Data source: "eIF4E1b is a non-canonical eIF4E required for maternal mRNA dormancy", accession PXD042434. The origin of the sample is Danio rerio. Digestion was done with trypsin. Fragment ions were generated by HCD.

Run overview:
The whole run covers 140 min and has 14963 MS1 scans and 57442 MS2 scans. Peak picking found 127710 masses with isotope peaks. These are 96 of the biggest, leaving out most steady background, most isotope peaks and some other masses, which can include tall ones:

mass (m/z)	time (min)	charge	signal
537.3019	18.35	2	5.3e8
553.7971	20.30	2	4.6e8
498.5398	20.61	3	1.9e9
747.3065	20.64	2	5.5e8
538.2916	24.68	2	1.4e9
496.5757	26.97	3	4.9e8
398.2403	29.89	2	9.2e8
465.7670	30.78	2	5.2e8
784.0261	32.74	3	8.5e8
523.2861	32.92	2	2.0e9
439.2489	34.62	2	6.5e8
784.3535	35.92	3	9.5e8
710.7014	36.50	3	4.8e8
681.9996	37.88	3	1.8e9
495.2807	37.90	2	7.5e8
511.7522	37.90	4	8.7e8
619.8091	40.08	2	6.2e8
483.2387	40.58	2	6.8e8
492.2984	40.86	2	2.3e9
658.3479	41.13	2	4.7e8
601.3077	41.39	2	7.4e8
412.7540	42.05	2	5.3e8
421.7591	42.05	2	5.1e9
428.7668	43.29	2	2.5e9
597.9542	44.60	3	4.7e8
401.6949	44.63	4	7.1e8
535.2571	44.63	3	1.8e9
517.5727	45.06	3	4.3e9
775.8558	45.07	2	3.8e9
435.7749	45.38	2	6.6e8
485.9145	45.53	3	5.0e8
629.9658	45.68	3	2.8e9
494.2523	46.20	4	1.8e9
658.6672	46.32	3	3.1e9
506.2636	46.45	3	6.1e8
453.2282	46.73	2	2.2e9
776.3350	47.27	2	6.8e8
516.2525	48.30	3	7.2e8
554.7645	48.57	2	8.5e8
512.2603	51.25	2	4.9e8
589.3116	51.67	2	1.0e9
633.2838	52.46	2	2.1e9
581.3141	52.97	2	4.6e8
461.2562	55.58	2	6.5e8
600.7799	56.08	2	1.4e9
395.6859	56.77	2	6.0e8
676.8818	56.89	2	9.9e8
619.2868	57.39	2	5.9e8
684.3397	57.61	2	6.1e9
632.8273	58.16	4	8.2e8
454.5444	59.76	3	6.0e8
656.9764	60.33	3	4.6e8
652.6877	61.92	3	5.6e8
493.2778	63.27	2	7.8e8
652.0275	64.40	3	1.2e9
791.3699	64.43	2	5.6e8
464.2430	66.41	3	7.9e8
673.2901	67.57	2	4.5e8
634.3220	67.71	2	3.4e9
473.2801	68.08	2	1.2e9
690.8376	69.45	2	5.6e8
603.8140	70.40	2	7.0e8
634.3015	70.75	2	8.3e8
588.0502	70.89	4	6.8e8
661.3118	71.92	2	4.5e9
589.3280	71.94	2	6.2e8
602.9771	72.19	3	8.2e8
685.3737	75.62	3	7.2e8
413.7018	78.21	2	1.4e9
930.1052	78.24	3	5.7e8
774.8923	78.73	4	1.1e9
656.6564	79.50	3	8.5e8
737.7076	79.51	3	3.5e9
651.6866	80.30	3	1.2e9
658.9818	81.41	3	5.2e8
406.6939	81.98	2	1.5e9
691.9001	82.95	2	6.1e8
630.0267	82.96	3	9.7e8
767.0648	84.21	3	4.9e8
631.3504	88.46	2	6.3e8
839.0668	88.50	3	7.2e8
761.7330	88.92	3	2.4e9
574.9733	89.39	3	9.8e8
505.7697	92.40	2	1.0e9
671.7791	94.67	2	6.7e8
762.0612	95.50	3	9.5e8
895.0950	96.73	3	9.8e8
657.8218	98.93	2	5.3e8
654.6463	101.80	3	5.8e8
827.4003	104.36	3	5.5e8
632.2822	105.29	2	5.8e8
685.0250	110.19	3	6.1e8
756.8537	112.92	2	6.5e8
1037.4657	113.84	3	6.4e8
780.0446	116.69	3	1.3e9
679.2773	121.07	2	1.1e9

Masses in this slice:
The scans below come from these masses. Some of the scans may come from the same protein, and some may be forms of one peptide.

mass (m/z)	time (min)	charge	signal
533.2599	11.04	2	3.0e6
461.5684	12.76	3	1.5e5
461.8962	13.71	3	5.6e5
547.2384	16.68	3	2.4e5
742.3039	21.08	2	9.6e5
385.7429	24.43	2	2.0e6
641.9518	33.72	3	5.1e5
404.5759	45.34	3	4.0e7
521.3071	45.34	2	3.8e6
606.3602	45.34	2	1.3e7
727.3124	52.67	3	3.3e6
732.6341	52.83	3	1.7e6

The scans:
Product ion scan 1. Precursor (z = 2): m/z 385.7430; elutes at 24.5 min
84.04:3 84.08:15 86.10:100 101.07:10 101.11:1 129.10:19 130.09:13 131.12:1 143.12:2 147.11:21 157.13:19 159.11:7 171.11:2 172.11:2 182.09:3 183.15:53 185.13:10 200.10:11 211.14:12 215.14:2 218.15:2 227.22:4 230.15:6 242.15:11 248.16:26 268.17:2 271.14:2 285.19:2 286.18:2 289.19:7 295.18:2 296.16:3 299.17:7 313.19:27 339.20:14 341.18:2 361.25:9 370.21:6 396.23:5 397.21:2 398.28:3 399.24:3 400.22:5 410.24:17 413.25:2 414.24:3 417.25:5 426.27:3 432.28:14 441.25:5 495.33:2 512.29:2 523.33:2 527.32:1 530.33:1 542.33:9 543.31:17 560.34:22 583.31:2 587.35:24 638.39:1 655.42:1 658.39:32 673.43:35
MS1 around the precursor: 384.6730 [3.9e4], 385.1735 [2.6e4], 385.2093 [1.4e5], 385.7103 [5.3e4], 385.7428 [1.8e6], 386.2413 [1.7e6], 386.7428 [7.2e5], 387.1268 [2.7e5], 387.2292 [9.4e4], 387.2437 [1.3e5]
Shortlist:
- PLQAITK 99%
From: Eukaryotic translation initiation factor 4 gamma 1a isoform X1 (eif4g1a, A0A8M3B020)
Fragment annotation:
- 147.11: y(1)
- 248.16: y(2)
- 361.25: y(3)
- 432.28: y(4)
- 560.34: y(5)
- 673.43: y(6)
- 211.14: b(2)
- 339.20: b(3)
- 410.24: b(4)
- 523.33: b(5)
- 129.10: y(1)-H2O
- 130.09: y(1)-NH3
- 230.15: y(2)-H2O
- 542.33: y(5)-H2O
- 543.31: y(5)-NH3
- 655.42: y(6)-H2O
- 183.15: a(2)
- 495.33: a(5)
- 157.13: internal-AI-CO
- 172.11: internal-QA-CO
- 185.13: internal-AI
- 200.10: internal-QA
- 215.14: internal-IT
- 242.15: internal-LQ
- 268.17: internal-AIT-H2O
- 286.18: internal-AIT
- 313.19: internal-LQA
- 414.24: internal-QAIT
- 426.27: internal-LQAI
- 84.04: Q-NH3 immonium
- 84.08: K-NH3 immonium
- 86.10: L/I immonium
- 101.07: Q immonium
- 101.11: K immonium

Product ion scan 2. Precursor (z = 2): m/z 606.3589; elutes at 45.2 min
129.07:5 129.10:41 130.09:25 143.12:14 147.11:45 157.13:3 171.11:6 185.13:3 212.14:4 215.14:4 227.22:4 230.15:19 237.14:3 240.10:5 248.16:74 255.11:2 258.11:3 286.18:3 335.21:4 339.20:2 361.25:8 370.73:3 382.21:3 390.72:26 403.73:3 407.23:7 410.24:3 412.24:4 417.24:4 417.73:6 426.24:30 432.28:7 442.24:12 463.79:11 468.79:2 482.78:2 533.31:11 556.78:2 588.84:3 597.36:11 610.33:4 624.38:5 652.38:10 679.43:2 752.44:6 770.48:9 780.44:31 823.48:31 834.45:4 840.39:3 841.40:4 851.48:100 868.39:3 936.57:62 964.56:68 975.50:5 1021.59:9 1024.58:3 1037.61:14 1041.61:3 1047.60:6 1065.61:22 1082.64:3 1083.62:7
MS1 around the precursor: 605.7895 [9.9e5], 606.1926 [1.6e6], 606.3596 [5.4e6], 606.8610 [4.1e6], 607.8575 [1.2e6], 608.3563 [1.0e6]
Compared with scan 1, this peptide measures about 441.23 Da heavier. Shared peaks include that scan's y(1), y(2), y(3) and y(4). Moved by the same mass: scan 1's b(2) to 652.38 (b(6) here), b(3) to 780.44 (b(7) here), b(4) to 851.48 (b(8) here), b(5) to 964.56 (b(9) here).
Shortlist:
- GLDRPLQAITK 99%
From: Eukaryotic translation initiation factor 4 gamma 1a isoform X1 (eif4g1a, A0A8M3B020)
Fragment annotation:
- 147.11: y(1)
- 248.16: y(2)
- 361.25: y(3)
- 432.28: y(4)
- 770.48: y(7)
- 463.79: y(8)^2
- 1041.61: y(9)
- 171.11: b(2)
- 442.24: b(4)
- 652.38: b(6)
- 780.44: b(7)
- 390.72: b(7)^2
- 851.48: b(8)
- 426.24: b(8)^2
- 964.56: b(9)
- 482.78: b(9)^2
- 1065.61: b(10)
- 533.31: b(10)^2
- 129.10: y(1)-H2O
- 130.09: y(1)-NH3
- 230.15: y(2)-H2O
- 1024.58: y(9)-NH3
- 382.21: b(7)-NH3^2
- 834.45: b(8)-NH3
- 417.24: b(8)-H2O^2
- 417.73: b(8)-NH3^2
- 1047.60: b(10)-H2O
- 143.12: a(2)
- 624.38: a(6)
- 752.44: a(7)
- 823.48: a(8)
- 936.57: a(9)
- 1037.61: a(10)
- 597.36: prec-H2O^2
- 157.13: internal-AI-CO
- 185.13: internal-AI
- 215.14: internal-IT
- 286.18: internal-AIT
- 339.20: internal-PLQ
- 410.24: internal-PLQA

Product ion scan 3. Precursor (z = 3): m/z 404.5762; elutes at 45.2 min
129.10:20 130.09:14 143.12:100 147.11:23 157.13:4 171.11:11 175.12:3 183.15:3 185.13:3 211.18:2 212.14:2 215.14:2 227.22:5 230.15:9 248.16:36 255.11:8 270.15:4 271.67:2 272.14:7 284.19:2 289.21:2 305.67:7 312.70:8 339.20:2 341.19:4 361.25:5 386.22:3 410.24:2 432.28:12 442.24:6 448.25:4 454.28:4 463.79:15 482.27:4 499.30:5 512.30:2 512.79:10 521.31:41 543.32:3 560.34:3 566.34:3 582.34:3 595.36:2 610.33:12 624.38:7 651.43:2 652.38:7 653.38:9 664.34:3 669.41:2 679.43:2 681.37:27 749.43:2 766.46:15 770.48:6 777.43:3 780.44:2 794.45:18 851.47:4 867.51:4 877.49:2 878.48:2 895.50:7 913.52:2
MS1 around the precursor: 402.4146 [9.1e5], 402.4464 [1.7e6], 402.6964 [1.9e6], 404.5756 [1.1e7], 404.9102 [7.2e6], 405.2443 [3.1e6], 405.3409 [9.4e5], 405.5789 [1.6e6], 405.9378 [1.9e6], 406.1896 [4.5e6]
Same neutral mass as scan 2, at another charge and at about the same time. Recurring here: scan 2's b(7), b(8), y(1), y(2), y(3), y(4), y(7) and y(8)^2.
Shortlist:
- GLDRPLQAITK 99%
From: Eukaryotic translation initiation factor 4 gamma 1a isoform X1 (eif4g1a, A0A8M3B020)
Fragment annotation:
- 147.11: y(1)
- 248.16: y(2)
- 361.25: y(3)
- 432.28: y(4)
- 560.34: y(5)
- 770.48: y(7)
- 463.79: y(8)^2
- 521.31: y(9)^2
- 171.11: b(2)
- 442.24: b(4)
- 270.15: b(5)^2
- 652.38: b(6)
- 780.44: b(7)
- 851.47: b(8)
- 129.10: y(1)-H2O
- 130.09: y(1)-NH3
- 230.15: y(2)-H2O
- 543.32: y(5)-NH3
- 271.67: y(5)-H2O^2
- 512.30: y(9)-H2O^2
- 512.79: y(9)-NH3^2
- 143.12: a(2)
- 624.38: a(6)
- 157.13: internal-AI-CO
- 185.13: internal-AI
- 215.14: internal-IT
- 272.14: internal-DR
- 339.20: internal-PLQ
- 410.24: internal-PLQA
- 482.27: internal-LDRP

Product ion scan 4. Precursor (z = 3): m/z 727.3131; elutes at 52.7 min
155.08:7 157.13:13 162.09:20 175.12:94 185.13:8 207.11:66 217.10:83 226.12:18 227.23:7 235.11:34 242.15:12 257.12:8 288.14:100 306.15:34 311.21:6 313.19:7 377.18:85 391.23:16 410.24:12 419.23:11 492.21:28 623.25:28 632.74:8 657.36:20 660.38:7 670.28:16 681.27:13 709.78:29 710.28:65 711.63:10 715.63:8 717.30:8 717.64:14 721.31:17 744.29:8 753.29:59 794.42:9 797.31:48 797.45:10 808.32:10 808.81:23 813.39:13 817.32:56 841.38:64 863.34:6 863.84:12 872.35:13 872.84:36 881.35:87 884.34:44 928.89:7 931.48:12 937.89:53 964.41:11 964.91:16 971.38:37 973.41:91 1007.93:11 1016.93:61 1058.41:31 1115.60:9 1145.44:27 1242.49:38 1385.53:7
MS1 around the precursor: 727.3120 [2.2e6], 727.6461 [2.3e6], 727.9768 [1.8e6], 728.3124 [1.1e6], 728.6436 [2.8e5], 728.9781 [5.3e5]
Shortlist: no confident match

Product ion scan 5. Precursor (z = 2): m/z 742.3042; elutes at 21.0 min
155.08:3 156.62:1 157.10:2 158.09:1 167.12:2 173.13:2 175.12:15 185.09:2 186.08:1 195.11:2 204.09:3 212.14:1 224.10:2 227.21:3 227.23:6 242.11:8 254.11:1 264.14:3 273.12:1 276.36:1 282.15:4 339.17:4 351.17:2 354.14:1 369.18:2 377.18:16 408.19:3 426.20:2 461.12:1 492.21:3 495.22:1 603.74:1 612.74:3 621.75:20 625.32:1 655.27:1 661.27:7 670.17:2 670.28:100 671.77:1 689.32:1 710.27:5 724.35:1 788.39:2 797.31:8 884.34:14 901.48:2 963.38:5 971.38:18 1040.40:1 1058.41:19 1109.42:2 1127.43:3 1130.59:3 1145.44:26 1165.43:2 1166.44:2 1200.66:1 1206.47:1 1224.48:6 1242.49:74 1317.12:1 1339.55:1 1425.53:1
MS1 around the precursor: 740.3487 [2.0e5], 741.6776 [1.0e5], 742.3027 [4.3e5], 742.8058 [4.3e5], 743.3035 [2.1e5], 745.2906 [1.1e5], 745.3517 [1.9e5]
Shortlist:
- SGPPSSSSSSMDSDR 99%
From: Eukaryotic translation initiation factor 4 gamma 1a isoform X1 (eif4g1a, A0A8M3B020)
Fragment annotation:
- 175.12: y(1)
- 377.18: y(3)
- 492.21: y(4)
- 797.31: y(7)
- 884.34: y(8)
- 971.38: y(9)
- 1058.41: y(10)
- 1145.44: y(11)
- 1242.49: y(12)
- 621.75: y(12)^2
- 1339.55: y(13)
- 670.28: y(13)^2
- 242.11: b(3)
- 339.17: b(4)
- 426.20: b(5)
- 158.09: y(1)-NH3
- 273.12: y(2)-NH3
- 1040.40: y(10)-H2O
- 1127.43: y(11)-H2O
- 1224.48: y(12)-H2O
- 612.74: y(12)-H2O^2
- 661.27: y(13)-H2O^2
- 224.10: b(3)-H2O
- 408.19: b(5)-H2O
- 495.22: b(6)-H2O
- 155.08: internal-GP
- 157.10: internal-PS-CO
- 167.12: internal-PP-CO
- 185.09: internal-PS
- 195.11: internal-PP
- 264.14: internal-PPS-H2O
- 282.15: internal-PPS
- 369.18: internal-PPSS

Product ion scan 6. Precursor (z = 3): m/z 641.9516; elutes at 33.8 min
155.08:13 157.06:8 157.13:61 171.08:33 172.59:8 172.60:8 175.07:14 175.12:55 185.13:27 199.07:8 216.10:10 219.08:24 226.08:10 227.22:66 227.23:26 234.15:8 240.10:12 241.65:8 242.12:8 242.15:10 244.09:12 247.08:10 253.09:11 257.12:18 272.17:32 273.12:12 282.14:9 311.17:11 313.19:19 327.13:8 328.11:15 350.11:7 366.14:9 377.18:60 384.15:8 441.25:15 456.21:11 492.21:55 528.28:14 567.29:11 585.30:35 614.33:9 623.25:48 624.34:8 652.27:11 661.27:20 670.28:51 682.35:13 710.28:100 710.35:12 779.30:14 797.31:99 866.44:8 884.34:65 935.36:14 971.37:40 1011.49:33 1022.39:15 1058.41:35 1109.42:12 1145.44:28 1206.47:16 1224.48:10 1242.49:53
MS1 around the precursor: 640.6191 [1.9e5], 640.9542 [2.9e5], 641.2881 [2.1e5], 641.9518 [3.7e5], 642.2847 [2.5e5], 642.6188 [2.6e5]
Compared with scan 5, the neutral mass is about 440.24 Da heavier. Shared peaks include that scan's y(4), y(7), y(8), y(9), y(10), y(11), y(12) and y(13)^2. Shifted by that mass: scan 5's b(3) to 682.35 (b(7) here), b(5) to 866.44 (b(9) here).
Shortlist:
- ALQQSGPPSSSSSSMDSDR 99%
From: Eukaryotic translation initiation factor 4 gamma 1a isoform X1 (eif4g1a, A0A8M3B020)
Fragment annotation:
- 175.12: y(1)
- 377.18: y(3)
- 492.21: y(4)
- 623.25: y(5)
- 710.28: y(6)
- 797.31: y(7)
- 884.34: y(8)
- 971.37: y(9)
- 1058.41: y(10)
- 1145.44: y(11)
- 1242.49: y(12)
- 670.28: y(13)^2
- 185.13: b(2)
- 313.19: b(3)
- 441.25: b(4)
- 528.28: b(5)
- 585.30: b(6)
- 682.35: b(7)
- 866.44: b(9)
- 273.12: y(2)-NH3
- 779.30: y(7)-H2O
- 1224.48: y(12)-H2O
- 661.27: y(13)-H2O^2
- 567.29: b(6)-H2O
- 157.13: a(2)
- 155.08: internal-GP
- 157.06: internal-SS-H2O
- 175.07: internal-SS
- 216.10: internal-QS
- 219.08: internal-SM
- 242.12: internal-SGP
- 242.15: internal-LQ
- 247.08: internal-MD
- 257.12: internal-QQ
- 282.14: internal-PPS
- 456.21: internal-PPSSS

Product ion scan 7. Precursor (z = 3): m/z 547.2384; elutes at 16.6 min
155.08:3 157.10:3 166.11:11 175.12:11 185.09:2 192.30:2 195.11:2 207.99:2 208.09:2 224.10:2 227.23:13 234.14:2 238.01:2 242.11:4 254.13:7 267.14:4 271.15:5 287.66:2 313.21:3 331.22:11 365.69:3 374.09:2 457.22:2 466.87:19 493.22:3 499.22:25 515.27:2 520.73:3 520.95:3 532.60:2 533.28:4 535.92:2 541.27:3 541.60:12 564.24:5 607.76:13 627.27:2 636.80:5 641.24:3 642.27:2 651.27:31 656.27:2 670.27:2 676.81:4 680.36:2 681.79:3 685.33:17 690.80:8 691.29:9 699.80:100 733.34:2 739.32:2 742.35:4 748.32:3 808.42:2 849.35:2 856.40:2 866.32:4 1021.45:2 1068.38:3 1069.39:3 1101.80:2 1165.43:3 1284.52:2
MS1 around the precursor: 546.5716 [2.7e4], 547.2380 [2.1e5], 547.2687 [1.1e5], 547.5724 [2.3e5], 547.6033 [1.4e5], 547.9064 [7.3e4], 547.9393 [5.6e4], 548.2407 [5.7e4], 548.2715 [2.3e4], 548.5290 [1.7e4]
Against scan 5, the neutral mass is about 156.10 Da heavier. Shared peaks include scan 5's b(3) and y(1). Moved by the same mass, divided by the ion's charge: scan 5's y(3) to 533.28 (y(4) here), y(12)^2 to 699.80 (y(13)^2 here), y(13)^2 to 748.32 (y(14)^2 here).
Shortlist:
- SGPPSSSSSSMDSDRR 99%
From: Eukaryotic translation initiation factor 4 gamma 1a isoform X1 (eif4g1a, A0A8M3B020)
Fragment annotation:
- 175.12: y(1)
- 331.22: y(2)
- 166.11: y(2)^2
- 533.28: y(4)
- 267.14: y(4)^2
- 520.73: y(9)^2
- 564.24: y(10)^2
- 607.76: y(11)^2
- 651.27: y(12)^2
- 699.80: y(13)^2
- 466.87: y(13)^3
- 748.32: y(14)^2
- 499.22: y(14)^3
- 242.11: b(3)
- 313.21: y(2)-H2O
- 515.27: y(4)-H2O
- 849.35: y(7)-NH3
- 1284.52: y(12)-NH3
- 642.27: y(12)-H2O^2
- 690.80: y(13)-H2O^2
- 691.29: y(13)-NH3^2
- 739.32: y(14)-H2O^2
- 224.10: b(3)-H2O
- 155.08: internal-GP
- 157.10: internal-PS-CO
- 185.09: internal-PS
- 195.11: internal-PP

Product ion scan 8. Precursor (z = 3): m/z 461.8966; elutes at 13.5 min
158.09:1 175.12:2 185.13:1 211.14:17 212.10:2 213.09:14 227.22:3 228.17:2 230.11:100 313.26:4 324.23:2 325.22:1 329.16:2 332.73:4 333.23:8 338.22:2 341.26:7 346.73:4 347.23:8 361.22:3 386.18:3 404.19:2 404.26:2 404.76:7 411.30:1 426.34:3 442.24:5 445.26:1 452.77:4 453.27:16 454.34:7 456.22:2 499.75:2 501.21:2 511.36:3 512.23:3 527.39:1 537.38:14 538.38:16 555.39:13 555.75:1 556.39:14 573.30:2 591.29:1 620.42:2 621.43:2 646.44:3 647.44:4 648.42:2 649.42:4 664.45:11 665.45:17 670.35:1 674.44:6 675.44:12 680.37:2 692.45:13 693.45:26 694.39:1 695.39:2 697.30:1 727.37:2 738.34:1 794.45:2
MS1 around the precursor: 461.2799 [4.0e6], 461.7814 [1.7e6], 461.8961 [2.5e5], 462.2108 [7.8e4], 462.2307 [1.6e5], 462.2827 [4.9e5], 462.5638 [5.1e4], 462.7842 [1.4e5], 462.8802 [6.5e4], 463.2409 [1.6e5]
Shortlist:
- RGGDN(deam)RGPPDSVR 99%
From: Eukaryotic translation initiation factor 4 gamma 1a isoform X1 (eif4g1a, A0A8M3B020)
Fragment annotation:
- 175.12: y(1)
- 361.22: y(3)
- 573.30: y(5)
- 670.35: y(6)
- 727.37: y(7)
- 442.24: y(8)^2
- 499.75: y(9)^2
- 386.18: b(4)
- 501.21: b(5)
- 329.16: b(6)^2
- 512.23: b(10)^2
- 555.75: b(11)^2
- 158.09: y(1)-NH3
- 230.11: y(4)-NH3^2
- 697.30: b(7)-NH3
- 456.22: prec-NH3^3

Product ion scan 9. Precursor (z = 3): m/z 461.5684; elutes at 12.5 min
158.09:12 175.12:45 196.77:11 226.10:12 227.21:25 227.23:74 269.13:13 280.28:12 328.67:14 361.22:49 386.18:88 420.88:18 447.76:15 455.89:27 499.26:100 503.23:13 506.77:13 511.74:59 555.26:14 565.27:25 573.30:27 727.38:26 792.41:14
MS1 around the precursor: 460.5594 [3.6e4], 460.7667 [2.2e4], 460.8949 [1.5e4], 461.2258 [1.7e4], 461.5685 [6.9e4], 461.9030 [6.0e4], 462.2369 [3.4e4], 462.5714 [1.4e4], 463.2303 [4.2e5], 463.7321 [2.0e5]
Compared with scan 8, the neutral mass is about 0.98 Da lighter. The peaks in common include that scan's b(4), y(1), y(3), y(5) and y(7). Moved by the same mass, divided by the ion's charge: scan 8's b(6)^2 to 328.67, b(10)^2 to 511.74, b(11)^2 to 555.26, y(9)^2 to 499.26.
Shortlist:
- RGGDNRGPPDSVR 99%
From: Eukaryotic translation initiation factor 4 gamma 1a isoform X1 (eif4g1a, A0A8M3B020)
Fragment annotation:
- 175.12: y(1)
- 361.22: y(3)
- 573.30: y(5)
- 727.38: y(7)
- 499.26: y(9)^2
- 386.18: b(4)
- 328.67: b(6)^2
- 511.74: b(10)^2
- 555.26: b(11)^2
- 158.09: y(1)-NH3
- 503.23: b(10)-NH3^2
- 455.89: prec-NH3^3

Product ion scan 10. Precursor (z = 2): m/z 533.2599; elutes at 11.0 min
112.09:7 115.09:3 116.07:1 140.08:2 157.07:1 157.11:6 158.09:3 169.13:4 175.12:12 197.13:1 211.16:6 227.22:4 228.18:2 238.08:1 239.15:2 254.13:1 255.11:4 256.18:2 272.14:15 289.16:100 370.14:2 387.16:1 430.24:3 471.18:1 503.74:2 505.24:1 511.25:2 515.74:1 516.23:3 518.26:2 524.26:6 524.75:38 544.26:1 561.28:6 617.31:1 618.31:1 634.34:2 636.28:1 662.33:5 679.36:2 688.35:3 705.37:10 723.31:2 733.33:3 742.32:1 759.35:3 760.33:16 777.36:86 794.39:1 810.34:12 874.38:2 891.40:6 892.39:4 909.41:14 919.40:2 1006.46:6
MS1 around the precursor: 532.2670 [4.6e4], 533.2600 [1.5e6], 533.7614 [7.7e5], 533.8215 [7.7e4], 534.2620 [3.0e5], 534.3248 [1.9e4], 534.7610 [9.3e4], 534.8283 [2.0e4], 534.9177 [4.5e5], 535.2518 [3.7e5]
Shortlist:
- RVSSMTDNR 99%
From: Eukaryotic translation initiation factor 4 gamma 1a isoform X1 (eif4g1a, A0A8M3B020)
Fragment annotation:
- 175.12: y(1)
- 289.16: y(2)
- 505.24: y(4)
- 636.28: y(5)
- 723.31: y(6)
- 810.34: y(7)
- 909.41: y(8)
- 256.18: b(2)
- 430.24: b(4)
- 561.28: b(5)
- 662.33: b(6)
- 777.36: b(7)
- 891.40: b(8)
- 157.11: y(1)-H2O
- 158.09: y(1)-NH3
- 272.14: y(2)-NH3
- 387.16: y(3)-NH3
- 892.39: y(8)-NH3
- 239.15: b(2)-NH3
- 544.26: b(5)-NH3
- 759.35: b(7)-H2O
- 760.33: b(7)-NH3
- 874.38: b(8)-NH3
- 228.18: a(2)
- 634.34: a(6)
- 524.26: prec-H2O^2
- 524.75: prec-NH3^2
- 112.09: R-NH3 immonium

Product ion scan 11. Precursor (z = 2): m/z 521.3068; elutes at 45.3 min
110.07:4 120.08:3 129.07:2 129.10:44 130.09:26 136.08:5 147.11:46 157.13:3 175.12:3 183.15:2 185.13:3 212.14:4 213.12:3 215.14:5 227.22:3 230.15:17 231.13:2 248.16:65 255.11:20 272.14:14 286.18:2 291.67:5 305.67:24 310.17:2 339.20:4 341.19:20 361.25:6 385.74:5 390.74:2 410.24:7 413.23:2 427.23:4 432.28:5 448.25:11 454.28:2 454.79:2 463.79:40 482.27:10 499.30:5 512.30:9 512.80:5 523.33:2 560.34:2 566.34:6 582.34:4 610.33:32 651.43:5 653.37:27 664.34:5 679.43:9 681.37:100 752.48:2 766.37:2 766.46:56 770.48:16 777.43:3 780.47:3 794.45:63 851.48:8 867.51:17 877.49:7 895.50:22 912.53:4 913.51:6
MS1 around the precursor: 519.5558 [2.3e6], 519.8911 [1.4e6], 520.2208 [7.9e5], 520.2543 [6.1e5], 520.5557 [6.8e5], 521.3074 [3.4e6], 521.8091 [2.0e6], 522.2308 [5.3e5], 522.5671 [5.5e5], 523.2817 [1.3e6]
Against scan 2, the neutral mass is about 170.10 Da lighter. The two peak together, so the shorter may have broken off the longer in the ion source. Recurring here: scan 2's y(1), y(2), y(3), y(4), y(7) and y(8)^2. Shifted by that mass, divided by the ion's charge: that scan's b(4) to 272.14 (b(2) here), b(6) to 482.27 (b(4) here), b(7) to 610.33 (b(5) here), b(7)^2 to 305.67 (b(5)^2 here), b(8) to 681.37 (b(6) here).
Shortlist:
- DRPLQAITK 99%
From: Eukaryotic translation initiation factor 4 gamma 1a isoform X1 (eif4g1a, A0A8M3B020)
Fragment annotation:
- 147.11: y(1)
- 248.16: y(2)
- 361.25: y(3)
- 432.28: y(4)
- 560.34: y(5)
- 770.48: y(7)
- 385.74: y(7)^2
- 463.79: y(8)^2
- 272.14: b(2)
- 482.27: b(4)
- 610.33: b(5)
- 305.67: b(5)^2
- 681.37: b(6)
- 341.19: b(6)^2
- 794.45: b(7)
- 895.50: b(8)
- 448.25: b(8)^2
- 129.10: y(1)-H2O
- 130.09: y(1)-NH3
- 230.15: y(2)-H2O
- 231.13: y(2)-NH3
- 454.79: y(8)-H2O^2
- 255.11: b(2)-NH3
- 664.34: b(6)-NH3
- 777.43: b(7)-NH3
- 877.49: b(8)-H2O
- 454.28: a(4)
- 582.34: a(5)
- 653.37: a(6)
- 766.46: a(7)
- 867.51: a(8)
- 512.30: prec-H2O^2
- 512.80: prec-NH3^2
- 157.13: internal-AI-CO
- 185.13: internal-AI
- 215.14: internal-IT
- 286.18: internal-AIT
- 339.20: internal-PLQ
- 410.24: internal-PLQA
- 523.33: internal-PLQAI

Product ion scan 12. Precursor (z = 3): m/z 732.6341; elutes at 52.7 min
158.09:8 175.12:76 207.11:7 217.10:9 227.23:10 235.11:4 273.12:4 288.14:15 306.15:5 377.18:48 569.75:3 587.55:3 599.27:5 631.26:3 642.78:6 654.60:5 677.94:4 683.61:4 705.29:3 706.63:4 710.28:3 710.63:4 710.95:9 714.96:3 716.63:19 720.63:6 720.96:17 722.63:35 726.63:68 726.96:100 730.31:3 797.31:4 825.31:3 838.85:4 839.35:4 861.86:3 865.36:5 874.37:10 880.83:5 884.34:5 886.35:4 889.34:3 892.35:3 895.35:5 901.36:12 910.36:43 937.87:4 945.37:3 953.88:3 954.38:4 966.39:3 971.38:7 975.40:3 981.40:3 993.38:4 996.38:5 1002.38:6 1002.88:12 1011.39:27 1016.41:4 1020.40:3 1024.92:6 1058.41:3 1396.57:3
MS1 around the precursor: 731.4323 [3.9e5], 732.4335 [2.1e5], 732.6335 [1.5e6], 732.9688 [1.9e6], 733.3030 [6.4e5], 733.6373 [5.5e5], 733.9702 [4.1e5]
Shortlist: unidentified

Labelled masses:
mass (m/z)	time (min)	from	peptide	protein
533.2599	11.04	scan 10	RVSSMTDNR	eif4g1a
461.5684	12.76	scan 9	RGGDNRGPPDSVR	eif4g1a
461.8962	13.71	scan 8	RGGDN(deam)RGPPDSVR	eif4g1a
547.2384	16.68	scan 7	SGPPSSSSSSMDSDRR	eif4g1a
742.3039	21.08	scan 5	SGPPSSSSSSMDSDR	eif4g1a
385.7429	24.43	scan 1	PLQAITK	eif4g1a
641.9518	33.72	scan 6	ALQQSGPPSSSSSSMDSDR	eif4g1a
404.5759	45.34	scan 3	GLDRPLQAITK	eif4g1a
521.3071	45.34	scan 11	DRPLQAITK	eif4g1a
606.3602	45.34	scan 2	GLDRPLQAITK	eif4g1a
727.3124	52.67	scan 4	unlabelled	-
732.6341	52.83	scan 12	unlabelled	-

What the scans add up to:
- Scans 1, 2, 3, 5, 6, 7, 8, 9, 10 and 11: 8 peptides of Eukaryotic translation initiation factor 4 gamma 1a isoform X1 (eif4g1a, A0A8M3B020). These scans cover residues 1151-1170, 1204-1214 and 1225-1246 of its 1640 residues.